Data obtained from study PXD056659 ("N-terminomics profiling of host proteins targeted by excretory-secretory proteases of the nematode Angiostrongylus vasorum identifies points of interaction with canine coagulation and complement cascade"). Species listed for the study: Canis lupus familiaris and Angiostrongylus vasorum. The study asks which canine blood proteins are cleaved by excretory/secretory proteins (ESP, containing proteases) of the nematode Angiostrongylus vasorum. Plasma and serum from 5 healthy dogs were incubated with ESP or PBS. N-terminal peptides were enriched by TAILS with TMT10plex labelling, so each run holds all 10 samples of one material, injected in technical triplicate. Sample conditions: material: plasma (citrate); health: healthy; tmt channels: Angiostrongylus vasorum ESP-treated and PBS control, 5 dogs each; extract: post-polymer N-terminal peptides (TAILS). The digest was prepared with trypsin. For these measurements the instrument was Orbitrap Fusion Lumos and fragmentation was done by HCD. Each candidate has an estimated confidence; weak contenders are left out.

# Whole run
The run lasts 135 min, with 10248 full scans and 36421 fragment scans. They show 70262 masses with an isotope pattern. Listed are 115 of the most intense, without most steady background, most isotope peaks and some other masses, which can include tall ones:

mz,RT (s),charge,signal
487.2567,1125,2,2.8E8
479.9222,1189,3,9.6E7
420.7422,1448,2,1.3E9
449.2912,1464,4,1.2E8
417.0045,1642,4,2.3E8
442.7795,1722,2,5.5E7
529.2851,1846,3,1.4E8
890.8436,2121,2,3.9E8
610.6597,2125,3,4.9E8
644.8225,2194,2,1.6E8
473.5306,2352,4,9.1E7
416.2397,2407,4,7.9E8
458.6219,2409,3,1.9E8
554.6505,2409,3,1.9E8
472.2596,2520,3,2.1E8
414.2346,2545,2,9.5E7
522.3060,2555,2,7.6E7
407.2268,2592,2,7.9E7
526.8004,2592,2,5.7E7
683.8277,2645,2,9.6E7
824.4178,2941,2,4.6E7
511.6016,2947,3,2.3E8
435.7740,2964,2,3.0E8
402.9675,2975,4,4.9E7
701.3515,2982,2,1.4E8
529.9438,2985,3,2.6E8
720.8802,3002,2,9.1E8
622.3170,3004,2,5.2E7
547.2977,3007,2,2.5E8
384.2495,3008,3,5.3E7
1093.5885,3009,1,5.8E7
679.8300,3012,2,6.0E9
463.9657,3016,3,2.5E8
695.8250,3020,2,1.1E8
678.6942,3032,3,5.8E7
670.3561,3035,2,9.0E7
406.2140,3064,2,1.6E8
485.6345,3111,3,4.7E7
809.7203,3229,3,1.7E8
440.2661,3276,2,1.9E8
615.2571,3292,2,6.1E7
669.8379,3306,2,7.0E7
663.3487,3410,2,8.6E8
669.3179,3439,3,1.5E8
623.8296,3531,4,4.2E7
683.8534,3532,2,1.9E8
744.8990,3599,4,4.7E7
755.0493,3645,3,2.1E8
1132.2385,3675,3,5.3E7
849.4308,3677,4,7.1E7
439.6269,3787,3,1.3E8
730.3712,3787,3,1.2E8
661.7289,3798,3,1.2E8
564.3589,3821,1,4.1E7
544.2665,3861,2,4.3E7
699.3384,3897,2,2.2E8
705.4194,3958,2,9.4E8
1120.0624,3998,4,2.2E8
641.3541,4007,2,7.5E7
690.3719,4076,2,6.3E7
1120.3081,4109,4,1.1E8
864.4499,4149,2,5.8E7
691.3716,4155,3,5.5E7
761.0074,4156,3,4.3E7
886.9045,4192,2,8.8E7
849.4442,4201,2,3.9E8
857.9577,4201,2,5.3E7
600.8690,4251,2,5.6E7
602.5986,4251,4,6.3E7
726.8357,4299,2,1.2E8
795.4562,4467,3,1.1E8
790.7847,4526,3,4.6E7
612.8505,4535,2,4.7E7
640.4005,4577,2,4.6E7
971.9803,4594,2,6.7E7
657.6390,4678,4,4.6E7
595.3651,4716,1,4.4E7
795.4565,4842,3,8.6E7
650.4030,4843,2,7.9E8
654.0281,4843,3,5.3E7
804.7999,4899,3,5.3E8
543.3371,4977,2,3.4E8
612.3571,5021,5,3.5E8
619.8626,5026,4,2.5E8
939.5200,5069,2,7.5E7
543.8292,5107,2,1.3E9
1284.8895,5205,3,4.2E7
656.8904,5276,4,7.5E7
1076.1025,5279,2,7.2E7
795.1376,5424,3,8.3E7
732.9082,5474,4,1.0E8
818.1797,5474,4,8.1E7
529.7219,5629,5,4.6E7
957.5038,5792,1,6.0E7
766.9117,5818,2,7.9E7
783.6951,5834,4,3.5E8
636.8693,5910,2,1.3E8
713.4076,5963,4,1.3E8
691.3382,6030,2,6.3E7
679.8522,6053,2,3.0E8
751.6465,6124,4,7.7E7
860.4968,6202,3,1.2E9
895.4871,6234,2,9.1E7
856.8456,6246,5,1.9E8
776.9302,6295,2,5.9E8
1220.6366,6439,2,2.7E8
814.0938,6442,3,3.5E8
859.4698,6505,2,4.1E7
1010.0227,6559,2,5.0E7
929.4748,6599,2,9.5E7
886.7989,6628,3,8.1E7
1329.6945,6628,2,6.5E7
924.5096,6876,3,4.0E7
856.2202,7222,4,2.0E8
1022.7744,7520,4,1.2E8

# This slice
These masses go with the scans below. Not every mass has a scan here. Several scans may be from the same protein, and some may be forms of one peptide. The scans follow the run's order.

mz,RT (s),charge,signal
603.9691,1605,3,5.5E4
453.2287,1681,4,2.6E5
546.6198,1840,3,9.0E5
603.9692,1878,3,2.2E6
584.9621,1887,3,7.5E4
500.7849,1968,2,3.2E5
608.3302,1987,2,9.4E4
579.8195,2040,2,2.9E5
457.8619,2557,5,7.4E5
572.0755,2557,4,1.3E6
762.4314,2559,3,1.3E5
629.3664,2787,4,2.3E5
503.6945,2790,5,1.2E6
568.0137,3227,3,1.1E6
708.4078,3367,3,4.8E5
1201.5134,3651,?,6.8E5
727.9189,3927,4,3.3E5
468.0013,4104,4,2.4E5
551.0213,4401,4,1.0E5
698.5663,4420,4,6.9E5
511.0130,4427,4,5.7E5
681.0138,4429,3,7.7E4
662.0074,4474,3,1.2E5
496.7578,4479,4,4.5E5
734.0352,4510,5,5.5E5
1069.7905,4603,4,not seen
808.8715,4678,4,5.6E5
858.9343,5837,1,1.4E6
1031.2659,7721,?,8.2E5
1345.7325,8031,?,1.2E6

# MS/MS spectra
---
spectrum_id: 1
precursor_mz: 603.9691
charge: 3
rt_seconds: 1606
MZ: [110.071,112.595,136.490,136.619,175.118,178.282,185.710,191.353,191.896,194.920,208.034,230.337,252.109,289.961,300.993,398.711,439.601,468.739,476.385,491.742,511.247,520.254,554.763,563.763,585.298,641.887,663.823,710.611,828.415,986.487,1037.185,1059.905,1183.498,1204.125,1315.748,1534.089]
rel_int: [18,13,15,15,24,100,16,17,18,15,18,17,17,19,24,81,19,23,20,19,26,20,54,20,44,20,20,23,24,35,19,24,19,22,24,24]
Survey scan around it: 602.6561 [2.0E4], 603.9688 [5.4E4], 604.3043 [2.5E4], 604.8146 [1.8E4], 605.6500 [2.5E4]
Peaks accounted for: {"554.76": "b10-H2O++", "585.30": "y5", "986.49": "y10", "511.25": "b9-H2O++", "175.12": "y1", "828.42": "y8", "520.25": "b9++", "563.76": "b10++", "491.74": "b8++", "110.07": "H immonium"}
Peptide candidates:
1) (tmt)-GDTPSHGTGSVPESPR (prob. 85%)

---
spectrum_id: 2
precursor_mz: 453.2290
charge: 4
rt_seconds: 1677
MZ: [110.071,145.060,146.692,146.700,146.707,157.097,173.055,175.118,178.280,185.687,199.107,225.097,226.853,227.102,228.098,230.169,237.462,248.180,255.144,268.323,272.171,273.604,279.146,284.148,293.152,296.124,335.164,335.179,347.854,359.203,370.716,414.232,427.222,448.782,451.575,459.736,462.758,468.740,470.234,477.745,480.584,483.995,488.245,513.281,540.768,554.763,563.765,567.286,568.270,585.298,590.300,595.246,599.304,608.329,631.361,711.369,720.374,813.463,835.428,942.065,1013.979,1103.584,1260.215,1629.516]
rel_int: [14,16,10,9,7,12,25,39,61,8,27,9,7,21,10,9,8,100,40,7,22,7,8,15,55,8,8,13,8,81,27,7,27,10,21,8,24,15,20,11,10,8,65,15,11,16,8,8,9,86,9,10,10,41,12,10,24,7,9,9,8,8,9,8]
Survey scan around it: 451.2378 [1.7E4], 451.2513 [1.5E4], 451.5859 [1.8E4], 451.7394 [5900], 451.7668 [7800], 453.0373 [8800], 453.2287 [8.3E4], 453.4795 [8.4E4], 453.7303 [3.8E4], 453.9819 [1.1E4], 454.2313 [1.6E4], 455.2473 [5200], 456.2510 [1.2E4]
The same neutral mass as scan 1, at another charge. Shared peaks include that scan's b10++, y1 and y5.
Peaks accounted for: {"585.30": "y5", "359.20": "y3", "488.25": "y4", "293.15": "y5++", "255.14": "y2-NH3", "175.12": "y1", "272.17": "y2", "470.23": "y14+++", "554.76": "b10-H2O++", "284.15": "y5-H2O++", "110.07": "H immonium", "230.17": "whole tag", "568.27": "y5-NH3", "563.77": "b10++", "567.29": "y5-H2O"}
Peptide candidates:
1) (tmt)-GDTPSHGTGSVPESPR (prob. 90%)

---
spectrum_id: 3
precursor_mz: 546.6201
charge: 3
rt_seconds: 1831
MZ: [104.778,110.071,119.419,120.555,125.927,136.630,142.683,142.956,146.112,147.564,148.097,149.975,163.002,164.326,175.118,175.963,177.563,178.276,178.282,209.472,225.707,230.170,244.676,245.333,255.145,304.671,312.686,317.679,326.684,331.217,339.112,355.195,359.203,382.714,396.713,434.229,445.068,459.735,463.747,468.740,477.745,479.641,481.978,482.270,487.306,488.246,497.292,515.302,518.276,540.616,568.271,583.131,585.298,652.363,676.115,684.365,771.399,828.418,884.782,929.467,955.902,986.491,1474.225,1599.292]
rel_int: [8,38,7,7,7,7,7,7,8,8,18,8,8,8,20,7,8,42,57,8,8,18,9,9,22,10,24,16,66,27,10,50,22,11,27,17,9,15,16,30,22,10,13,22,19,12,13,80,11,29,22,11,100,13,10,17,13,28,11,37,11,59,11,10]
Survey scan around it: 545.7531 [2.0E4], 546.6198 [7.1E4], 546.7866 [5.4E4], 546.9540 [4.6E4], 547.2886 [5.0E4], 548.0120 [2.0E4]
Against scan 1, this peptide measures about 172.05 Da lighter. Recurring here: scan 1's y1, y5, y8 and y10. Moved by the same mass, divided by the ion's charge: that scan's b9++ to 434.23 (b7++ here), b10++ to 477.75 (b8++ here).
Peaks accounted for: {"585.30": "y5", "515.30": "b3", "326.68": "b4++", "986.49": "y10", "355.20": "b5++", "110.07": "H immonium", "929.47": "y9", "468.74": "b8-H2O++", "540.62": "parent-H2O+++", "828.42": "y8", "396.71": "b6-H2O++", "331.22": "b1", "568.27": "y5-NH3", "477.75": "b8++", "255.15": "y2-NH3", "359.20": "y3", "175.12": "y1", "487.31": "a3", "230.17": "whole tag", "684.37": "y6", "434.23": "b7++", "317.68": "b4-H2O++", "771.40": "y7", "497.29": "b3-H2O", "652.36": "b4", "488.25": "y4", "518.28": "b9-H2O++"}
Peptide candidates:
1) (tmt)-TPSHGTGSVPESPR (prob. 99%)

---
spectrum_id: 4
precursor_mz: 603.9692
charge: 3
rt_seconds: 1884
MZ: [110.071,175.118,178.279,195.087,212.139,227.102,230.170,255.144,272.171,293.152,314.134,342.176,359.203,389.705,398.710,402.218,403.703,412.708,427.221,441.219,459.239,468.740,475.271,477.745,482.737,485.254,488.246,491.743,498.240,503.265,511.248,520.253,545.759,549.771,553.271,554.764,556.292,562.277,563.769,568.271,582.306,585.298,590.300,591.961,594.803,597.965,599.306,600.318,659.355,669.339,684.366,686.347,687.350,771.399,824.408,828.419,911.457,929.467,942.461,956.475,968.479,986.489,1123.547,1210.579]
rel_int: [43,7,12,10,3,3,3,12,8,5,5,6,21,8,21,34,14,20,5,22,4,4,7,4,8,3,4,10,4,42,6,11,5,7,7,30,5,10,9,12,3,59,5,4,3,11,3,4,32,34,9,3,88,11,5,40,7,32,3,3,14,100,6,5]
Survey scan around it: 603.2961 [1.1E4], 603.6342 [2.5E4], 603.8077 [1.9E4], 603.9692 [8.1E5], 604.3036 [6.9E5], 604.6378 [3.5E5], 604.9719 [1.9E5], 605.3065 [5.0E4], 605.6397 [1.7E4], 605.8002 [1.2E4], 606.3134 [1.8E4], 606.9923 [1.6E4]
Same precursor as scan 1, but 5 min later. The peaks in common include that scan's b8++, b9++, b10++, y1, y5, y8 and y10.
Peaks accounted for: {"986.49": "y10", "687.35": "b5", "585.30": "y5", "110.07": "H immonium", "503.27": "b3", "828.42": "y8", "669.34": "b5-H2O", "402.22": "b2", "929.47": "y9", "659.36": "a5", "554.76": "b10-H2O++", "441.22": "b7++", "359.20": "y3", "412.71": "b6++", "968.48": "y10-H2O", "403.70": "b6-H2O++", "255.14": "y2-NH3", "568.27": "y5-NH3", "520.25": "b9++", "597.97": "parent-H2O+++", "771.40": "y7", "562.28": "y11++", "195.09": "internal HG", "491.74": "b8++", "684.37": "y6", "563.77": "b10++", "272.17": "y2", "482.74": "b8-H2O++", "911.46": "y9-H2O", "553.27": "y11-H2O++", "175.12": "y1", "475.27": "a3", "511.25": "b9-H2O++", "342.18": "y3-NH3", "1123.55": "y11", "1210.58": "y12", "314.13": "internal DTP", "824.41": "b6", "293.15": "y5++", "488.25": "y4", "600.32": "b4", "582.31": "b4-H2O", "485.25": "b3-H2O", "227.10": "internal PE", "230.17": "whole tag"}
Peptide candidates:
1) (tmt)-GDTPSHGTGSVPESPR (prob. 99%)

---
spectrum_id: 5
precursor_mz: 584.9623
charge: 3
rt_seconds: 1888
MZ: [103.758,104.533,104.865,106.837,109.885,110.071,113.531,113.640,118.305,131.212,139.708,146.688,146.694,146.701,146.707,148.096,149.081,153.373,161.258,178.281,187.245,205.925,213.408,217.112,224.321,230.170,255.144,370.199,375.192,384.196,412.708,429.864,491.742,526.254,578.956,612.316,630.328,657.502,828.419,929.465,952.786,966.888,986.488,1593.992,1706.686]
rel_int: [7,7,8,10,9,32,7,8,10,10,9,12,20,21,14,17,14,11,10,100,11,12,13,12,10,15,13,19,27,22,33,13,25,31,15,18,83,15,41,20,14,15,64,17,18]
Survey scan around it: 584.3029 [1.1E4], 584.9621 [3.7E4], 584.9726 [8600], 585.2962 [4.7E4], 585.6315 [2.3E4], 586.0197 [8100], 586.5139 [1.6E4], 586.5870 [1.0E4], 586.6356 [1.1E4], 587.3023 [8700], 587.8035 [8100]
Compared with scan 1, this peptide measures about 57.02 Da lighter. The peaks in common include scan 1's y8 and y10. Shifted by that mass, divided by the ion's charge: that scan's b9++ to 491.74 (b8++ here).
Peaks accounted for: {"630.33": "b4", "986.49": "y10", "828.42": "y8", "412.71": "b6++", "110.07": "H immonium", "526.25": "b9-H2O++", "375.19": "b5-H2O++", "491.74": "b8++", "384.20": "b5++", "929.47": "y9", "612.32": "b4-H2O", "230.17": "whole tag", "578.96": "parent-H2O+++", "255.14": "y2-NH3"}
Peptide candidates:
1) (tmt)-DTPSHGTGSVPESPR (prob. 85%)

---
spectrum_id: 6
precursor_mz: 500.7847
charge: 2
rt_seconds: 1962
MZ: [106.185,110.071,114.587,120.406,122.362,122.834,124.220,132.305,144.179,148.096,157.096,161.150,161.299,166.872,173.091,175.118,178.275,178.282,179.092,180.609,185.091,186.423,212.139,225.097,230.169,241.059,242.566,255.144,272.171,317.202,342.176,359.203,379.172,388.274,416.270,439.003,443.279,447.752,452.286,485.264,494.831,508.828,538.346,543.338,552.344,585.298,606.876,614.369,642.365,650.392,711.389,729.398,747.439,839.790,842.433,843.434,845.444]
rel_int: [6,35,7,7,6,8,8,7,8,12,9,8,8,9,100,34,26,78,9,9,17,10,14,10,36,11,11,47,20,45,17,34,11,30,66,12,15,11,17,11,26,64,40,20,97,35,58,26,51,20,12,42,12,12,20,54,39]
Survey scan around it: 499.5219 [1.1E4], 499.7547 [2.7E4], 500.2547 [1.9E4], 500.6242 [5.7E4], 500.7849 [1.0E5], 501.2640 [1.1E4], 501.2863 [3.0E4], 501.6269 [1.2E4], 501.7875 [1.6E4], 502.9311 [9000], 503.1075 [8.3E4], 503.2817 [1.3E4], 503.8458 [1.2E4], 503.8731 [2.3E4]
Relative to scan 3, the neutral mass is about 637.28 Da lighter. Shared peaks include scan 3's y1, y3 and y5.
Peaks accounted for: {"416.27": "b2", "642.37": "b4", "255.14": "y2-NH3", "317.20": "b1", "729.40": "b5", "230.17": "whole tag", "585.30": "y5", "359.20": "y3", "175.12": "y1", "388.27": "a2", "614.37": "a4", "272.17": "y2", "342.18": "y3-NH3", "711.39": "b5-H2O"}
Peptide candidates:
1) (tmt)-SVPESPR (prob. 95%)

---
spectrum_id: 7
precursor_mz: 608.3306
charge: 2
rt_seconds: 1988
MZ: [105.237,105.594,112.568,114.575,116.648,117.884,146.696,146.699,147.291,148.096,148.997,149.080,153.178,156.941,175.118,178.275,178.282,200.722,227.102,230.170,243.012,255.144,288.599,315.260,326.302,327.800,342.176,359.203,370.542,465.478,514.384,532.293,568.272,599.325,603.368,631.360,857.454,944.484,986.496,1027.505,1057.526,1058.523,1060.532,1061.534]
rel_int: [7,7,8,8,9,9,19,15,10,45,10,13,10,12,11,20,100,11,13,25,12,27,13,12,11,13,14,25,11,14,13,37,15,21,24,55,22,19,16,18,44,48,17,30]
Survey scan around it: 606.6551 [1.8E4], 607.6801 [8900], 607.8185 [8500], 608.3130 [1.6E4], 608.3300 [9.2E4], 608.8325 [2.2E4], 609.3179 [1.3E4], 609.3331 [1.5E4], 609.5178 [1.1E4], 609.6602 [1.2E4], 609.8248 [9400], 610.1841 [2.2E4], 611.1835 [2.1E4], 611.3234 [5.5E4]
Relative to scan 6, the neutral mass is about 215.09 Da heavier. Recurring here: that scan's y1 and y3. Shifted by that mass: scan 6's b1 to 532.29 (b4 here), b2 to 631.36 (b5 here), b4 to 857.45 (b7 here), b5 to 944.48 (b8 here).
Peaks accounted for: {"631.36": "b5", "532.29": "b4", "255.14": "y2-NH3", "359.20": "y3", "230.17": "whole tag", "603.37": "a5", "857.45": "b7", "599.33": "parent-H2O++", "944.48": "b8", "568.27": "y5-NH3", "342.18": "y3-NH3", "175.12": "y1"}
Peptide candidates:
1) (tmt)-GTGSVPESPR (prob. 99%)

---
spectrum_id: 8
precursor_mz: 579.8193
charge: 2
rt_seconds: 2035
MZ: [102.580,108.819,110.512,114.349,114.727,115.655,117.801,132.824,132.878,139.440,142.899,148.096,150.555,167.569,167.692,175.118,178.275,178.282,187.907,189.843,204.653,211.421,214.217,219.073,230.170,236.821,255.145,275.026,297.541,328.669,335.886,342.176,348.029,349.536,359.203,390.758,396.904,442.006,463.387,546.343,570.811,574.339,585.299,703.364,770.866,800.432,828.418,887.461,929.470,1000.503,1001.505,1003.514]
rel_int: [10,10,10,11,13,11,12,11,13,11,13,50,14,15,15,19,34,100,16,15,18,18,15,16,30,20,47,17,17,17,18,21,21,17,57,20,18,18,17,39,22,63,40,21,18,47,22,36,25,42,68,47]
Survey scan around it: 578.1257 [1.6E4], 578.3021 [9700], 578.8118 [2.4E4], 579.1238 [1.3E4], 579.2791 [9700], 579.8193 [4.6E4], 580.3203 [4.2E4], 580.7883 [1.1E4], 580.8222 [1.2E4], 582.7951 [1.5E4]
Against scan 7, the neutral mass is about 57.02 Da lighter. The peaks in common include scan 7's y1 and y3. Moved by the same mass: that scan's b5 to 574.34 (b4 here), b7 to 800.43 (b6 here), b8 to 887.46 (b7 here).
Peaks accounted for: {"574.34": "b4", "359.20": "y3", "800.43": "b6", "255.15": "y2-NH3", "585.30": "y5", "546.34": "a4", "887.46": "b7", "230.17": "whole tag", "570.81": "parent-H2O++", "828.42": "y8", "342.18": "y3-NH3", "175.12": "y1"}
Peptide candidates:
1) (tmt)-TGSVPESPR (prob. 98%)

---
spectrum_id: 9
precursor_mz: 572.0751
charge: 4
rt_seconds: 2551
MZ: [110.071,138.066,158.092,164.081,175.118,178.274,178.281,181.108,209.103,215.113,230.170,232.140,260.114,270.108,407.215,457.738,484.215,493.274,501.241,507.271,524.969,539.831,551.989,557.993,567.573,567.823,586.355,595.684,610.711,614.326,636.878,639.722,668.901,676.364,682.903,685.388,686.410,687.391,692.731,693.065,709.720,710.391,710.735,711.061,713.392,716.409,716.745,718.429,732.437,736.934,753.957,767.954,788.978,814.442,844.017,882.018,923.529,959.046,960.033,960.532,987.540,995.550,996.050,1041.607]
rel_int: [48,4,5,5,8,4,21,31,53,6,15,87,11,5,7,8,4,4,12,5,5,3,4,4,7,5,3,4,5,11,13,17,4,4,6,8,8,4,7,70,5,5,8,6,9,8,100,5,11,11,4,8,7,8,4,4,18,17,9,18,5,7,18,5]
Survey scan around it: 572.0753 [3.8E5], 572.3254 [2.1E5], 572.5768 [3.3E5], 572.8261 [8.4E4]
Peaks accounted for: {"716.75": "y16+++", "232.14": "y2", "693.07": "y15+++", "209.10": "b2", "110.07": "H immonium", "181.11": "a2", "639.72": "y14+++", "230.17": "whole tag", "636.88": "y10++", "501.24": "y5", "614.33": "y6", "736.93": "y12++", "713.39": "y7", "686.41": "y11++", "814.44": "y8", "685.39": "b15+++", "457.74": "b6++", "175.12": "y1", "407.22": "b5++", "567.57": "parent-H2O++++", "215.11": "y2-NH3", "567.82": "parent-NH3++++", "270.11": "internal GPD", "524.97": "b10+++", "158.09": "y1-NH3", "610.71": "y13+++", "507.27": "b7++", "557.99": "b11+++", "484.22": "y5-NH3", "595.68": "b12+++", "676.36": "internal AC(cam)SK(tmt)", "586.36": "y9++"}
Peptide candidates:
1) HAC(cam)SK(tmt)TVTK(tmt)TVIGPDGR (prob. 99%)

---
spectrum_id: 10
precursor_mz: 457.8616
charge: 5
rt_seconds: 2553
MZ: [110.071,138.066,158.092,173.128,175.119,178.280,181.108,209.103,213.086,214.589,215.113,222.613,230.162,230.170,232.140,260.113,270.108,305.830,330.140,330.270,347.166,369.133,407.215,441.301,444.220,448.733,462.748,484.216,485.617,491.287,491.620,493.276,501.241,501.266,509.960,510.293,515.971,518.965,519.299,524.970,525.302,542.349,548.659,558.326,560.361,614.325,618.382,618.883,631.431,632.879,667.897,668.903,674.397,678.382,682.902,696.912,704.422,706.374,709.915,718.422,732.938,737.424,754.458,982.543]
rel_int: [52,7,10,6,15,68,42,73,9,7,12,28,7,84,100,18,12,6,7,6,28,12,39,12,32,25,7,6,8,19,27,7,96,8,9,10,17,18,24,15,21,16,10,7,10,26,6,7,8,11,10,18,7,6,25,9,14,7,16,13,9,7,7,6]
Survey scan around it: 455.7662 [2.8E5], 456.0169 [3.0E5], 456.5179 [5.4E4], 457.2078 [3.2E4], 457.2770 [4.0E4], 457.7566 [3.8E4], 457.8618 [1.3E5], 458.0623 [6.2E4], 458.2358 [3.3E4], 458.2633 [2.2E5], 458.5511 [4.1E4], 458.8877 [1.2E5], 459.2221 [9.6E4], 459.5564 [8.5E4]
Same neutral mass as scan 9, in a different charge state and at about the same time. The peaks in common include scan 9's b2, b5++, b10+++, y1, y2, y5 and y6.
Peaks accounted for: {"232.14": "y2", "501.24": "y5", "230.17": "whole tag", "209.10": "b2", "110.07": "H immonium", "181.11": "a2", "407.22": "b5++", "444.22": "y4", "347.17": "y3", "222.61": "y4++", "491.62": "y12+++", "614.33": "y6", "448.73": "b6-H2O++", "525.30": "b10+++ isotope", "491.29": "b9+++", "542.35": "internal TK(tmt)T-H2O", "175.12": "y1", "524.97": "b10+++", "270.11": "internal GPD", "215.11": "y2-NH3", "369.13": "b3", "158.09": "y1-NH3", "560.36": "internal TK(tmt)T", "213.09": "internal PD", "706.37": "internal C(cam)SK(tmt)T", "330.14": "y3-NH3", "484.22": "y5-NH3"}
Peptide candidates:
1) HAC(cam)SK(tmt)TVTK(tmt)TVIGPDGR (prob. 99%)

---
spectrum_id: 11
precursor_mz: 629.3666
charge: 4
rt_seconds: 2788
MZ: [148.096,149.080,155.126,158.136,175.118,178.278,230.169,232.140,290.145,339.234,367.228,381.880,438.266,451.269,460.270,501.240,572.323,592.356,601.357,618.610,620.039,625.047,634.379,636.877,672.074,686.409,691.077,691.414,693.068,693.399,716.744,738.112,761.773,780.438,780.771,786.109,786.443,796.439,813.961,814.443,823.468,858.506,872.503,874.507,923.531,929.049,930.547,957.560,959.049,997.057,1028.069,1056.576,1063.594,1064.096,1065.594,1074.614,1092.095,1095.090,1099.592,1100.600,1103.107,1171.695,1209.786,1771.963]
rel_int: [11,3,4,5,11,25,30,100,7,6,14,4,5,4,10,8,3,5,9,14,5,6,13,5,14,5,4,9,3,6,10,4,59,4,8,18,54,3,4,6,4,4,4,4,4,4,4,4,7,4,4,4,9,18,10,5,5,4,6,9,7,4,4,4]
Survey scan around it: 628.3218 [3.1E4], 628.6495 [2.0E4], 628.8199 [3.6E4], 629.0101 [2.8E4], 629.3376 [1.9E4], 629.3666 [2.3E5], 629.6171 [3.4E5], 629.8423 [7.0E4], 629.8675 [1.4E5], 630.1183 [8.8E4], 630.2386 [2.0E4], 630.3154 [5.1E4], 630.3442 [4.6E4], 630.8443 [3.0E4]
Against scan 10, this peptide measures about 229.17 Da heavier. Shared peaks include scan 10's y1, y2 and y5. Moved by the same mass, divided by the ion's charge: that scan's b2 to 438.27, b10+++ to 601.36.
Peaks accounted for: {"232.14": "y2", "761.77": "b15+++", "230.17": "whole tag", "672.07": "b12+++", "367.23": "b1", "634.38": "b11+++", "175.12": "y1", "716.74": "y16+++", "601.36": "b10+++", "501.24": "y5", "693.40": "y15+++ isotope", "814.44": "y8", "339.23": "a1", "686.41": "y11++", "438.27": "b2", "1074.61": "y16++", "636.88": "y10++", "381.88": "b6+++", "1171.70": "y9", "691.08": "b13+++", "693.07": "y15+++", "572.32": "b6++", "796.44": "y8-H2O"}
Peptide candidates:
1) (tmt)-HAC(cam)SK(tmt)TVTK(tmt)TVIGPDGR (prob. 99%)

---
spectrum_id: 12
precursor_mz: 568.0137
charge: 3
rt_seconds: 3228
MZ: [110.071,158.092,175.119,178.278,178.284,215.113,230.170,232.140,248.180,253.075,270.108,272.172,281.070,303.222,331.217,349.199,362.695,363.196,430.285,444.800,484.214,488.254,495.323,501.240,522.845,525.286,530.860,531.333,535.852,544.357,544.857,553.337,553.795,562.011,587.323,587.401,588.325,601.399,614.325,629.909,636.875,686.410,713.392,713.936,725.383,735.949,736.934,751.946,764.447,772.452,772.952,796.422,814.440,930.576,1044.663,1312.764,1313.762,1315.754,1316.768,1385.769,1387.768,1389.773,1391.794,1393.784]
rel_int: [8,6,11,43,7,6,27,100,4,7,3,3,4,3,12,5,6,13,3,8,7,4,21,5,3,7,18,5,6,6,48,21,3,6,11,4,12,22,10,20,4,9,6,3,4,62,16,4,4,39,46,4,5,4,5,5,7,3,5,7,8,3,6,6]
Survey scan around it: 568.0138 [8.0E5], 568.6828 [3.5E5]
Relative to scan 9, the neutral mass is about 583.25 Da lighter. The peaks in common include scan 9's y1, y2, y5, y6, y7, y8, y10++ and y11++.
Peaks accounted for: {"232.14": "y2", "735.95": "b10++", "544.86": "b6++", "230.17": "whole tag", "601.40": "b7++", "495.32": "b5++", "629.91": "b8++", "331.22": "b1", "175.12": "y1", "614.33": "y6", "686.41": "y11++", "444.80": "b4++", "484.21": "y5-NH3", "562.01": "parent-H2O+++", "713.39": "y7", "215.11": "y2-NH3", "535.85": "b6-H2O++", "158.09": "y1-NH3", "814.44": "y8", "501.24": "y5", "531.33": "b3", "636.88": "y10++", "430.29": "b2", "270.11": "internal GPD", "303.22": "a1"}
Peptide candidates:
1) (tmt)-TVTK(tmt)TVIGPDGR (prob. 99%)

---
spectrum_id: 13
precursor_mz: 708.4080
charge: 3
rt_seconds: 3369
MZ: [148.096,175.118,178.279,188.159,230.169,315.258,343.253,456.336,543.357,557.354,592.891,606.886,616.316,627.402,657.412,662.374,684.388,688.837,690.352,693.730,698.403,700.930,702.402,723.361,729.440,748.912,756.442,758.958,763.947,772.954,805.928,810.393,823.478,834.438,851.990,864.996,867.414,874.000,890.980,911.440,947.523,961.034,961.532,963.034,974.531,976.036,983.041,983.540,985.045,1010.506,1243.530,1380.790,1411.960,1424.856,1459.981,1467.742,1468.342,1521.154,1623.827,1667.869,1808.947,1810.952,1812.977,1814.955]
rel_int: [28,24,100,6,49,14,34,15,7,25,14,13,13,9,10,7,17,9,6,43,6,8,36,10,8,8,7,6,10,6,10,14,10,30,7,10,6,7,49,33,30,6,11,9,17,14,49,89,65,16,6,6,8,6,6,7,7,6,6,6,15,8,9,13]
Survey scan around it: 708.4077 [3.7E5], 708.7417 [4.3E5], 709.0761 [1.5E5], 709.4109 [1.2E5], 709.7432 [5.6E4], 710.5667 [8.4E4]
Peaks accounted for: {"230.17": "whole tag", "890.98": "y15++", "702.40": "parent-H2O+++", "343.25": "b1", "911.44": "y9", "834.44": "y14++", "557.35": "b6++", "175.12": "y1", "684.39": "y11++", "1010.51": "y10", "456.34": "b2", "810.39": "y8", "315.26": "a1", "606.89": "b7++", "805.93": "y13++", "823.48": "b12++", "657.41": "b8++", "723.36": "y7", "763.95": "b11-H2O++", "865.00": "b13-H2O++", "627.40": "b4", "729.44": "b10++", "748.91": "y12++", "700.93": "b9++", "874.00": "b13++", "756.44": "b5", "1667.87": "y14", "772.95": "b11++"}
Peptide candidates:
1) (tmt)-LIGNEK(tmt)VTSGSTTTTR (prob. 99%)

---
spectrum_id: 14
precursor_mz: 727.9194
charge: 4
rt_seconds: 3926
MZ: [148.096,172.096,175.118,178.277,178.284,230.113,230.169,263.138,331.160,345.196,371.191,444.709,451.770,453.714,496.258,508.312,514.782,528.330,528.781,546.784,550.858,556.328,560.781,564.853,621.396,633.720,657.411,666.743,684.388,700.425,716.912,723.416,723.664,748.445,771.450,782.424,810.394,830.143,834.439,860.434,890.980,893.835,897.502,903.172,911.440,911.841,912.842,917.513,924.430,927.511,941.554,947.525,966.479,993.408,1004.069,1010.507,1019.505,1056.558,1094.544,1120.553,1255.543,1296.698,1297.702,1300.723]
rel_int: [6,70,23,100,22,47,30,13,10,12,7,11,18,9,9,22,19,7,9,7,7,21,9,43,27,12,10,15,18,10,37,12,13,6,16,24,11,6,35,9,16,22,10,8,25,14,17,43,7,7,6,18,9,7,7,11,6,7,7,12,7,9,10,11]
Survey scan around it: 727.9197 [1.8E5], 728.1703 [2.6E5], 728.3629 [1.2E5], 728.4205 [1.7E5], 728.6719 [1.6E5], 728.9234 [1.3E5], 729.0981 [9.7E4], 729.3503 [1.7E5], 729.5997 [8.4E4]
Compared with scan 13, the neutral mass is about 785.45 Da heavier. The peaks in common include scan 13's y1, y8, y9, y10, y11++, y14++ and y15++.
Peaks accounted for: {"564.85": "b6++", "834.44": "y14++", "230.17": "whole tag", "621.40": "b7++", "911.44": "y9", "175.12": "y1", "508.31": "b5++", "684.39": "y11++", "947.53": "y16++", "451.77": "b4++", "890.98": "y15++", "771.45": "b10++", "666.74": "b12+++", "723.66": "parent-NH3++++", "723.42": "parent-H2O++++", "633.72": "b11+++", "810.39": "y8", "1010.51": "y10", "700.43": "b13+++", "1004.07": "y17++", "748.45": "b15+++"}
Peptide candidates:
1) (tmt)-GEK(tmt)ELLIGNEK(tmt)VTSGSTTTTR (prob. 99%)

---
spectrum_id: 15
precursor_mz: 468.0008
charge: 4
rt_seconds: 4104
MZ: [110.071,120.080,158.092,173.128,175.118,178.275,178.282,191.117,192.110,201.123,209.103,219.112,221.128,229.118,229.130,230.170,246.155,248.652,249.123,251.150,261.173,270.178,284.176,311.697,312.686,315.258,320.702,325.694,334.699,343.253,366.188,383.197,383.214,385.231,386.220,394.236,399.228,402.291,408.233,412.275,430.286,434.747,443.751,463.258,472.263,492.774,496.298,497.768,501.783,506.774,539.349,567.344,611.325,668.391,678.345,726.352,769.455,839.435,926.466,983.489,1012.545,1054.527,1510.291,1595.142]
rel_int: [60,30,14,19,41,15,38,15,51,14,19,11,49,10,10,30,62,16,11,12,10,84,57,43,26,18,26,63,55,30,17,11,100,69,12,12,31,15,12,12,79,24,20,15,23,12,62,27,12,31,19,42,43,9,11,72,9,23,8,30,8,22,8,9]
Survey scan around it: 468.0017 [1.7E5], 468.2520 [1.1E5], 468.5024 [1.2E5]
Peaks accounted for: {"383.21": "y3", "430.29": "b2", "726.35": "y6", "325.69": "b4-H2O++", "496.30": "y4", "246.16": "y2", "110.07": "H immonium", "284.18": "b3++", "334.70": "b4++", "192.11": "y3++", "221.13": "internal TF-CO", "611.33": "y5", "567.34": "b3", "175.12": "y1", "399.23": "b5-H2O++", "506.77": "b8-H2O++", "230.17": "whole tag", "983.49": "y9", "120.08": "F immonium", "343.25": "b1", "434.75": "b6-H2O++", "472.26": "b7++", "839.44": "y7", "1054.53": "y10", "443.75": "b6++", "209.10": "internal HA", "173.13": "internal SL-CO", "539.35": "a3", "315.26": "a1", "366.19": "y3-NH3", "248.65": "y4++", "463.26": "b7-H2O++", "402.29": "a2", "191.12": "internal FA-CO", "201.12": "internal SL", "158.09": "y1-NH3", "408.23": "b5++", "412.28": "b2-H2O", "251.15": "internal LH", "249.12": "internal TF", "678.35": "b11-H2O++", "219.11": "internal FA", "229.13": "y2-NH3", "229.12": "internal LD", "668.39": "b4", "926.47": "y8", "1012.55": "b8-H2O"}
Peptide candidates:
1) (tmt)-LSHTFAGSLDDLHAR (prob. 99%)

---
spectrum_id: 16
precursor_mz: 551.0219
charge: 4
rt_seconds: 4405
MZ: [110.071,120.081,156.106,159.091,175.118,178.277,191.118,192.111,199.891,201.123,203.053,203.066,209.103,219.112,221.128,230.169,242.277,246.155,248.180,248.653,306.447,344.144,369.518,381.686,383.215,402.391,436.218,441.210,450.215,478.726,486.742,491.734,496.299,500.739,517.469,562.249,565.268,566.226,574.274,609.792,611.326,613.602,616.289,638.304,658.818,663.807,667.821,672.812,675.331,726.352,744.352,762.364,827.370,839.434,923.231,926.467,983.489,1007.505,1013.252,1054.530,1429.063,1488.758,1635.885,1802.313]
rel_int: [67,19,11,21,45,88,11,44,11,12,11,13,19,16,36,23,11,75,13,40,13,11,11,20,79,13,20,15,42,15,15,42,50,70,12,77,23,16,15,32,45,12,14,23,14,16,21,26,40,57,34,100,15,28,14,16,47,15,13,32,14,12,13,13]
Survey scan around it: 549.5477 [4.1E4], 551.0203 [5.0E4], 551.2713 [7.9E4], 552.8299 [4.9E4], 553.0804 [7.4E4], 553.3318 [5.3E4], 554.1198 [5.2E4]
Against scan 15, this peptide measures about 332.08 Da heavier. Recurring here: scan 15's y4, y4++, y5, y6, y7, y8, y9 and y10. Shifted by that mass, divided by the ion's charge: scan 15's b1 to 675.33 (b4 here), b2 to 762.36 (b5 here), b3++ to 450.22 (b6++ here), b4++ to 500.74 (b7++ here), b5++ to 574.27 (b8++ here).
Peaks accounted for: {"762.36": "b5", "383.22": "y3", "562.25": "b3", "246.16": "y2", "500.74": "b7++", "110.07": "H immonium", "726.35": "y6", "496.30": "y4", "983.49": "y9", "611.33": "y5", "175.12": "y1", "192.11": "y3++", "450.22": "b6++", "491.73": "b7-H2O++", "248.65": "y4++", "675.33": "b4", "744.35": "b5-H2O", "1054.53": "y10", "609.79": "b9++", "839.43": "y7", "672.81": "b11-H2O++", "230.17": "whole tag", "565.27": "b8-H2O++", "638.30": "b10++", "120.08": "F immonium", "209.10": "internal HA", "219.11": "internal FA", "926.47": "y8", "574.27": "b8++", "441.21": "b6-H2O++", "201.12": "internal LS", "191.12": "internal FA-CO", "344.14": "internal LDD"}
Peptide candidates:
1) (tmt)-C(cam)GDLSHTFAGSLDDLHAR (prob. 99%)

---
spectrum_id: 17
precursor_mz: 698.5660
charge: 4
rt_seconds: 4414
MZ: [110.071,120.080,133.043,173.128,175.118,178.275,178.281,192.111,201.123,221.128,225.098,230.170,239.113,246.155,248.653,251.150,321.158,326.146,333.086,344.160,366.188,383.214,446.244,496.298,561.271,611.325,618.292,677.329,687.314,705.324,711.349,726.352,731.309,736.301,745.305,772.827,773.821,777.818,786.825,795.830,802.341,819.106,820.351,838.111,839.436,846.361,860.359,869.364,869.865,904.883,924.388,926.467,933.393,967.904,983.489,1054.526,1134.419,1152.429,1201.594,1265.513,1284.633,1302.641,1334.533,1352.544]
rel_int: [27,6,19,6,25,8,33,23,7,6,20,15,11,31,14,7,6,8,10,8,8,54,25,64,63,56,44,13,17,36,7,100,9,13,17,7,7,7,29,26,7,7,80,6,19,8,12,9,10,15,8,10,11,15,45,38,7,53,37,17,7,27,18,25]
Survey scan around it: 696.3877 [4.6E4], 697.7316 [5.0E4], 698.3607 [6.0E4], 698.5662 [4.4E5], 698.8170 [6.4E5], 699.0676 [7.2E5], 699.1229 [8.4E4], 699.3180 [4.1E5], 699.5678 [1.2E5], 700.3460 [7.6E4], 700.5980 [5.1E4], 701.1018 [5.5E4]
Relative to scan 16, this peptide measures about 590.18 Da heavier. Shared peaks include that scan's y4, y4++, y5, y6, y7, y8, y9 and y10. Shifted by that mass, divided by the ion's charge: that scan's b3 to 1152.43 (b9 here), b4 to 1265.51 (b10 here), b5 to 1352.54 (b11 here), b6++ to 745.31 (b12++ here), b7++ to 795.83 (b13++ here).
Peaks accounted for: {"726.35": "y6", "820.35": "b6", "496.30": "y4", "561.27": "b3", "611.33": "y5", "383.21": "y3", "1152.43": "b9", "983.49": "y9", "618.29": "b4", "1054.53": "y10", "1201.59": "y11", "705.32": "b5", "246.16": "y2", "786.83": "b13-H2O++", "110.07": "H immonium", "1302.64": "y12", "795.83": "b13++", "1352.54": "b11", "175.12": "y1", "446.24": "b2", "192.11": "y3++", "225.10": "internal SH", "133.04": "C(cam) immonium", "839.44": "y7", "1334.53": "b11-H2O", "687.31": "b5-H2O", "745.31": "b12++", "1265.51": "b10", "904.88": "b15++", "967.90": "b17-H2O++", "230.17": "whole tag", "248.65": "y4++", "736.30": "b12-H2O++", "677.33": "a5", "860.36": "b14-H2O++", "239.11": "internal HT", "933.39": "b16++", "869.87": "b14++ isotope", "333.09": "internal DC(cam)G", "926.47": "y8", "869.36": "b14++", "326.15": "internal SHT", "924.39": "b16-H2O++", "366.19": "y3-NH3", "201.12": "internal LS", "1134.42": "b9-H2O", "1284.63": "y12-H2O", "802.34": "b6-H2O", "711.35": "y13-H2O++", "251.15": "internal LH", "120.08": "F immonium", "173.13": "internal LS-CO"}
Peptide candidates:
1) (tmt)-SEDGSDC(cam)GDLSHTFAGSLDDLHAR (prob. 99%)

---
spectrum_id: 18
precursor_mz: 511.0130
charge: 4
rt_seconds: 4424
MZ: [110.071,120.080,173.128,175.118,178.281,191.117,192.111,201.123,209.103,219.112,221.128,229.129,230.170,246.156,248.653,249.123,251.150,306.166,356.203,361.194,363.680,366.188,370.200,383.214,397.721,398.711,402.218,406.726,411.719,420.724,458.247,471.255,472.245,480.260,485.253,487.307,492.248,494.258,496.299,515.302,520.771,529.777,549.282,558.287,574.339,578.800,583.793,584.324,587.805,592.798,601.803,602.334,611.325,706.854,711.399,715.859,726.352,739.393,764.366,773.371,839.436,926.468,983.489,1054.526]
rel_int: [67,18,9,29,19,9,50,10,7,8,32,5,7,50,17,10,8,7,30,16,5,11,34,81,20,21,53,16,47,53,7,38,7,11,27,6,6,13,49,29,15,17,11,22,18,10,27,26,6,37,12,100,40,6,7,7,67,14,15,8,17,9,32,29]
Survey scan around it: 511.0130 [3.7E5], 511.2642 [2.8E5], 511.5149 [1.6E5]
Compared with scan 16, this peptide measures about 160.04 Da lighter. Recurring here: scan 16's y4, y4++, y5, y6, y7, y8, y9 and y10. Shifted by that mass, divided by the ion's charge: scan 16's b3 to 402.22 (b2 here), b4 to 515.30 (b3 here), b5 to 602.33 (b4 here), b6++ to 370.20 (b5++ here), b7++ to 420.72 (b6++ here).
Peaks accounted for: {"602.33": "b4", "383.21": "y3", "110.07": "H immonium", "726.35": "y6", "420.72": "b6++", "402.22": "b2", "192.11": "y3++", "246.16": "y2", "496.30": "y4", "411.72": "b6-H2O++", "611.33": "y5", "592.80": "b10-H2O++", "370.20": "b5++", "221.13": "internal TF-CO", "983.49": "y9", "1054.53": "y10", "515.30": "b3", "175.12": "y1", "485.25": "b7-H2O++", "584.32": "b4-H2O", "558.29": "b9++", "574.34": "a4", "120.08": "F immonium", "248.65": "y4++", "839.44": "y7", "529.78": "b8++", "361.19": "b5-H2O++", "520.77": "b8-H2O++", "764.37": "b13-H2O++", "739.39": "b5", "494.26": "b7++", "601.80": "b10++", "549.28": "b9-H2O++", "366.19": "y3-NH3", "249.12": "internal TF", "201.12": "internal LS", "191.12": "internal FA-CO", "173.13": "internal LS-CO", "926.47": "y8", "219.11": "internal FA", "773.37": "b13++", "251.15": "internal LH", "230.17": "whole tag", "711.40": "a5", "306.17": "y5++", "715.86": "b12++", "209.10": "internal HA", "706.85": "b12-H2O++", "487.31": "a3", "492.25": "y9++", "363.68": "y6++", "229.13": "y2-NH3"}
Peptide candidates:
1) (tmt)-GDLSHTFAGSLDDLHAR (prob. 99%)

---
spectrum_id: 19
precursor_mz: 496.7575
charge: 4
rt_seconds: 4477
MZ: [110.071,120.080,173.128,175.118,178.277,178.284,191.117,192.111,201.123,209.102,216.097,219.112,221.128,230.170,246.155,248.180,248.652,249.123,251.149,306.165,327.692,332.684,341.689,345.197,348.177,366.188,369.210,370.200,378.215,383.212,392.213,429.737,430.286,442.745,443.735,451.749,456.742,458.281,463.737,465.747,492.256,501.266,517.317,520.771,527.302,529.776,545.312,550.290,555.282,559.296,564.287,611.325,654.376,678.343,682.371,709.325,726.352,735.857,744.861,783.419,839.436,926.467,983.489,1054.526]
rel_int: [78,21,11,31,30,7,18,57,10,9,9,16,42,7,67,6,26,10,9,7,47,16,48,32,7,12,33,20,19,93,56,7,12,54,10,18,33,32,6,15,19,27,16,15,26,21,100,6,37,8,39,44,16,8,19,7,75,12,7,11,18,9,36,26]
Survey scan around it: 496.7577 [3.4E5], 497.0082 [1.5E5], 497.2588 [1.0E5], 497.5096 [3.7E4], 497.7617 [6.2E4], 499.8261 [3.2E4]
Relative to scan 18, this peptide measures about 57.02 Da lighter. Recurring here: that scan's y4++, y5, y5++, y6, y7, y8, y9 and y10. Moved by the same mass, divided by the ion's charge: that scan's b2 to 345.20 (b1 here), b3 to 458.28 (b2 here), b4 to 545.31 (b3 here), b5 to 682.37 (b4 here), b5++ to 341.69 (b4++ here).
Peaks accounted for: {"545.31": "b3", "383.21": "y3", "110.07": "H immonium", "726.35": "y6", "246.16": "y2", "192.11": "y3++", "392.21": "b5++", "341.69": "b4++", "611.33": "y5", "221.13": "internal TF-CO", "564.29": "b9-H2O++", "983.49": "y9", "456.74": "b6-H2O++", "458.28": "b2", "345.20": "b1", "175.12": "y1", "501.27": "b7++", "1054.53": "y10", "527.30": "b3-H2O", "248.65": "y4++", "529.78": "b8++", "120.08": "F immonium", "682.37": "b4", "191.12": "internal FA-CO", "839.44": "y7", "219.11": "internal FA", "332.68": "b4-H2O++", "517.32": "a3", "654.38": "a4", "520.77": "b8-H2O++", "465.75": "b6++", "735.86": "b12-H2O++", "366.19": "y3-NH3", "430.29": "a2", "783.42": "b5", "173.13": "internal LS-CO", "201.12": "internal LS", "249.12": "internal TF", "209.10": "internal HA", "216.10": "internal AGS", "926.47": "y8", "251.15": "internal LH", "678.34": "b11-H2O++", "230.17": "whole tag", "306.17": "y5++", "709.33": "y6-NH3", "744.86": "b12++", "463.74": "y8++"}
Peptide candidates:
1) (tmt)-DLSHTFAGSLDDLHAR (prob. 99%)

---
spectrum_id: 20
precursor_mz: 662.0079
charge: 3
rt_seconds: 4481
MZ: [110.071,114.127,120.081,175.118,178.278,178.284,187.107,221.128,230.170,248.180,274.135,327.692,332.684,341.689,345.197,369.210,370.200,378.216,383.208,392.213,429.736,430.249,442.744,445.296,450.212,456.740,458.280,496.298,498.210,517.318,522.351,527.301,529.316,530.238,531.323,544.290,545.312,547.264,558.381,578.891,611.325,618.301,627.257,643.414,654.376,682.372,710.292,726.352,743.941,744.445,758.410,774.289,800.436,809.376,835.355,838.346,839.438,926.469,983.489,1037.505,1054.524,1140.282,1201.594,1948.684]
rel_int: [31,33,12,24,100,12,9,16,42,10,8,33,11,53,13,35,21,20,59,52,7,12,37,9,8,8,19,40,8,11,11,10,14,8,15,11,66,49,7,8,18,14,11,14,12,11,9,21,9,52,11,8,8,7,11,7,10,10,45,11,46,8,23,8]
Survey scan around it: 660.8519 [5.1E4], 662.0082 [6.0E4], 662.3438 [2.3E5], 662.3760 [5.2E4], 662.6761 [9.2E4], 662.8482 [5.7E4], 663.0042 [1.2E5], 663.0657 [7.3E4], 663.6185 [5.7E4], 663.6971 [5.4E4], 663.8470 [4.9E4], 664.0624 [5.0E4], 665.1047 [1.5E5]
The same neutral mass as scan 19, in a different charge state and at about the same time. Shared peaks include that scan's b5++, y1, y5, y6, y7, y8, y9 and y10.
Peaks accounted for: {"545.31": "b3", "341.69": "b4++", "392.21": "b5++", "1054.52": "y10", "983.49": "y9", "230.17": "whole tag", "496.30": "y4", "110.07": "H immonium", "175.12": "y1", "1201.59": "y11", "726.35": "y6", "458.28": "b2", "611.33": "y5", "345.20": "b1", "120.08": "F immonium", "654.38": "a4", "517.32": "a3", "332.68": "b4-H2O++", "682.37": "b4", "1037.51": "y10-NH3", "527.30": "b3-H2O", "926.47": "y8", "839.44": "y7", "456.74": "b6-H2O++"}
Peptide candidates:
1) (tmt)-DLSHTFAGSLDDLHAR (prob. 99%)

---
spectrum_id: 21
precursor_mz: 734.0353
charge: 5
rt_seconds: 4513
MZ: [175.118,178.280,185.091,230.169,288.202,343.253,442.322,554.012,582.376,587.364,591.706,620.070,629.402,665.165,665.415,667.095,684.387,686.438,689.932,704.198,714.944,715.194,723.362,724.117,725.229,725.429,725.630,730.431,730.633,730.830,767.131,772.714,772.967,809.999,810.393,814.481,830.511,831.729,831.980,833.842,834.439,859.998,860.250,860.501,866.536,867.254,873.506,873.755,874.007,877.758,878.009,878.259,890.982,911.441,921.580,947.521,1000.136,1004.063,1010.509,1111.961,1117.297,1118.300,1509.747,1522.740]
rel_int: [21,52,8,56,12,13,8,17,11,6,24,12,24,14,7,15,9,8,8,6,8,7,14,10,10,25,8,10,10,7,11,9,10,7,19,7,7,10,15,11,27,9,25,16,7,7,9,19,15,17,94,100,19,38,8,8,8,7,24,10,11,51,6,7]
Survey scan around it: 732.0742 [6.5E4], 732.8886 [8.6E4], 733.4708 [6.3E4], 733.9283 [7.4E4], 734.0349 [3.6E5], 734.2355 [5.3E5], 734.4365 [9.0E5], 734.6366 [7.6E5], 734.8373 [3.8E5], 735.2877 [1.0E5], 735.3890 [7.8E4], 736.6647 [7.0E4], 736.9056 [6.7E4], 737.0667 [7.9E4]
Against scan 14, the neutral mass is about 757.49 Da heavier. Shared peaks include that scan's y8, y9, y10, y11++, y14++, y15++, y16++ and y17++. Shifted by that mass, divided by the ion's charge: scan 14's b4++ to 830.51 (b9++ here), b7++ to 1000.14 (b12++ here).
Peaks accounted for: {"230.17": "whole tag", "911.44": "y9", "834.44": "y14++", "629.40": "b11+++", "1010.51": "y10", "591.71": "b10+++", "175.12": "y1", "810.39": "y8", "890.98": "y15++", "554.01": "b9+++", "667.10": "b12+++", "723.36": "y7", "343.25": "b1", "767.13": "b15+++", "730.63": "parent-NH3^5", "724.12": "b14+++", "730.43": "parent-H2O^5", "684.39": "y11++", "1000.14": "b12++", "947.52": "y16++", "442.32": "b2", "730.83": "parent-NH3^5 isotope", "1004.06": "y17++", "830.51": "b9++", "587.36": "b7++"}
Peptide candidates:
1) (tmt)-LVTSK(tmt)GEK(tmt)ELLIGNEK(tmt)VTSGSTTTTR (prob. 99%)

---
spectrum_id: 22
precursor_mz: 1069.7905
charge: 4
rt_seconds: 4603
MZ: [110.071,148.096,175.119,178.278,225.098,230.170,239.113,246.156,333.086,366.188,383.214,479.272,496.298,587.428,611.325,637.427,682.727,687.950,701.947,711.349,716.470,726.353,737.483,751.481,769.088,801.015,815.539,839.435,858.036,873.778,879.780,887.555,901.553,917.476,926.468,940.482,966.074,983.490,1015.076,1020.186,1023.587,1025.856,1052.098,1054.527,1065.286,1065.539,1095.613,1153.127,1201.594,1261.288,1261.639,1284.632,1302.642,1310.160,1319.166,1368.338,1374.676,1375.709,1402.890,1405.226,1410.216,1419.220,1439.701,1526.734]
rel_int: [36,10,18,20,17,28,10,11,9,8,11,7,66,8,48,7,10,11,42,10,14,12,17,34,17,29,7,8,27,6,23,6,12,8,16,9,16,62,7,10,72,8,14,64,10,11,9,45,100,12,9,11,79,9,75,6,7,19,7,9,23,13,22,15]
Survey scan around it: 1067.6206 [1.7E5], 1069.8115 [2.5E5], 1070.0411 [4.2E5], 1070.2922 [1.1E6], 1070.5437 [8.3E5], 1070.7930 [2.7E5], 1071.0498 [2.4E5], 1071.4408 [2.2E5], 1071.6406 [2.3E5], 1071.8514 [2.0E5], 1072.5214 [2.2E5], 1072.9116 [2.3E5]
Compared with scan 17, the neutral mass is about 1484.90 Da heavier. Recurring here: scan 17's y5, y6, y7, y8, y9, y10, y11 and y12.
Peaks accounted for: {"1201.59": "y11", "1302.64": "y12", "1319.17": "b18++", "1023.59": "b12++", "496.30": "y4", "1054.53": "y10", "983.49": "y9", "611.33": "y5", "1153.13": "b15++", "701.95": "b6++", "110.07": "H immonium", "751.48": "b7++", "801.02": "b8++", "230.17": "whole tag", "858.04": "b9++", "879.78": "b18+++", "1410.22": "b20-H2O++", "1439.70": "y13", "1375.71": "b19++", "175.12": "y1", "225.10": "internal SH", "769.09": "b15+++", "966.07": "b11++", "926.47": "y8", "1526.73": "y14", "1052.10": "b13++", "716.47": "b2", "1419.22": "b20++", "901.55": "b10++", "726.35": "y6", "1065.54": "parent-NH3++++", "383.21": "y3", "1284.63": "y12-H2O", "246.16": "y2", "711.35": "y13-H2O++", "1065.29": "parent-H2O++++", "239.11": "internal HT", "682.73": "b12+++", "1310.16": "b18-H2O++", "333.09": "internal DC(cam)G", "1095.61": "b14++", "1025.86": "b22+++", "839.44": "y7", "366.19": "y3-NH3", "917.48": "b19+++", "587.43": "b1", "1015.08": "b12-NH3++", "1402.89": "b6", "637.43": "b5++", "479.27": "y4-NH3", "815.54": "b3"}
Peptide candidates:
1) (tmt)-K(tmt)EVTK(tmt)EVVNSEDGSDC(cam)GDLSHTFAGSLDDLHAR (prob. 99%)

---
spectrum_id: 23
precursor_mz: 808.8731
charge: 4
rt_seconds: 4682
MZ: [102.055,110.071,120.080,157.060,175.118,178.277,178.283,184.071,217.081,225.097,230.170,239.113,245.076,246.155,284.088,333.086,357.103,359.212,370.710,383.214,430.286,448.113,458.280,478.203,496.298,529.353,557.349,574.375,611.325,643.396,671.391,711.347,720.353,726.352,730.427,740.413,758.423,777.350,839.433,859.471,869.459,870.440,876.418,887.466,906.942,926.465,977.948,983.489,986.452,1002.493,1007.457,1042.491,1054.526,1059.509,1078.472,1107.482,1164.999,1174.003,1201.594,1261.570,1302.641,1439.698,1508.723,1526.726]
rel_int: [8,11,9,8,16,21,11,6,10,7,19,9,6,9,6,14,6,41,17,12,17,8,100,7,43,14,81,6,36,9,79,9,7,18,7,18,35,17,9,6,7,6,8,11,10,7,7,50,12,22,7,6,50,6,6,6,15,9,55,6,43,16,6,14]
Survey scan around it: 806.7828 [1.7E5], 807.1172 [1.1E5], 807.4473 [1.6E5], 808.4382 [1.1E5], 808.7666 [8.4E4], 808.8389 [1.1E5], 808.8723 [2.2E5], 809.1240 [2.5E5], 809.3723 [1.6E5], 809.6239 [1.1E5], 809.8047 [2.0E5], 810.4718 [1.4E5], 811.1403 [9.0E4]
Compared with scan 17, the neutral mass is about 441.23 Da heavier. Recurring here: scan 17's y5, y6, y7, y8, y9, y10, y11 and y12. Shifted by that mass: scan 17's b2 to 887.47 (b6 here), b3 to 1002.49 (b7 here), b4 to 1059.51 (b8 here), b6 to 1261.57 (b10 here).
Peaks accounted for: {"458.28": "b2", "557.35": "b3", "671.39": "b4", "1201.59": "y11", "1054.53": "y10", "983.49": "y9", "1302.64": "y12", "496.30": "y4", "359.21": "b1", "611.33": "y5", "758.42": "b5", "1002.49": "b7", "230.17": "whole tag", "740.41": "b5-H2O", "726.35": "y6", "430.29": "a2", "175.12": "y1", "1439.70": "y13", "1165.00": "y22-NH3++", "529.35": "a3", "1526.73": "y14", "333.09": "internal DC(cam)G", "383.21": "y3", "986.45": "y18++", "887.47": "b6", "110.07": "H immonium", "217.08": "internal SE", "246.16": "y2", "120.08": "F immonium", "711.35": "y13-H2O++", "643.40": "a4", "839.43": "y7", "239.11": "internal HT", "448.11": "internal DC(cam)GD", "102.06": "E immonium", "225.10": "internal SH", "720.35": "y13++", "926.47": "y8", "730.43": "a5", "869.46": "b6-H2O", "1261.57": "b10", "1078.47": "y20-H2O++", "870.44": "b6-NH3", "245.08": "internal ED", "859.47": "a6", "1059.51": "b8", "1508.72": "y14-H2O", "1042.49": "b8-NH3", "1107.48": "y21-NH3++"}
Peptide candidates:
1) (tmt)-EVVNSEDGSDC(cam)GDLSHTFAGSLDDLHAR (prob. 99%)

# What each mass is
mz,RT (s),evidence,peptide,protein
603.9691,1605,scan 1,(tmt)-GDTPSHGTGSVPESPR,FGA
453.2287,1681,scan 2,(tmt)-GDTPSHGTGSVPESPR,FGA
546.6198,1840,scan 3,(tmt)-TPSHGTGSVPESPR,FGA
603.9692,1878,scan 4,(tmt)-GDTPSHGTGSVPESPR,FGA
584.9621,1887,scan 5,(tmt)-DTPSHGTGSVPESPR,FGA
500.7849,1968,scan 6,(tmt)-SVPESPR,FGA
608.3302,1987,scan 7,(tmt)-GTGSVPESPR,FGA
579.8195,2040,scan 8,(tmt)-TGSVPESPR,FGA
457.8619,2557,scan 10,HAC(cam)SK(tmt)TVTK(tmt)TVIGPDGR,FGA
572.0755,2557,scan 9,HAC(cam)SK(tmt)TVTK(tmt)TVIGPDGR,FGA
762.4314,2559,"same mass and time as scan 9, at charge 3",HAC(cam)SK(tmt)TVTK(tmt)TVIGPDGR,FGA
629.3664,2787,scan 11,(tmt)-HAC(cam)SK(tmt)TVTK(tmt)TVIGPDGR,FGA
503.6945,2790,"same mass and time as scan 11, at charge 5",(tmt)-HAC(cam)SK(tmt)TVTK(tmt)TVIGPDGR,FGA
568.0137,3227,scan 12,(tmt)-TVTK(tmt)TVIGPDGR,FGA
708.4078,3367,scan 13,(tmt)-LIGNEK(tmt)VTSGSTTTTR,FGA
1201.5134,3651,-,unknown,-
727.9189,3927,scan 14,(tmt)-GEK(tmt)ELLIGNEK(tmt)VTSGSTTTTR,FGA
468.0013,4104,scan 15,(tmt)-LSHTFAGSLDDLHAR,FGA
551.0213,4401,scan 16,(tmt)-C(cam)GDLSHTFAGSLDDLHAR,FGA
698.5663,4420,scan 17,(tmt)-SEDGSDC(cam)GDLSHTFAGSLDDLHAR,FGA
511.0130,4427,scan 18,(tmt)-GDLSHTFAGSLDDLHAR,FGA
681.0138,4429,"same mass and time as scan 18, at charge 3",(tmt)-GDLSHTFAGSLDDLHAR,FGA
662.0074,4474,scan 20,(tmt)-DLSHTFAGSLDDLHAR,FGA
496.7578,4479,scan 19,(tmt)-DLSHTFAGSLDDLHAR,FGA
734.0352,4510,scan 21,(tmt)-LVTSK(tmt)GEK(tmt)ELLIGNEK(tmt)VTSGSTTTTR,FGA
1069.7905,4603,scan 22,(tmt)-K(tmt)EVTK(tmt)EVVNSEDGSDC(cam)GDLSHTFAGSLDDLHAR,FGA
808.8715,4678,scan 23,(tmt)-EVVNSEDGSDC(cam)GDLSHTFAGSLDDLHAR,FGA
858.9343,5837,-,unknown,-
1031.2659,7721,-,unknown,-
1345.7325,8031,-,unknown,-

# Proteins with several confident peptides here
- Scans 1, 2, 3, 4, 5, 6, 7, 8, 9, 10, 11, 12, 13, 14, 15, 16, 17, 18, 19, 20, 21, 22 and 23: 18 peptides of Fibrinogen alpha chain (FGA, A0A8I3NBI4, Canis lupus). These scans cover residues 272-287 and 483-558 of its 907 residues.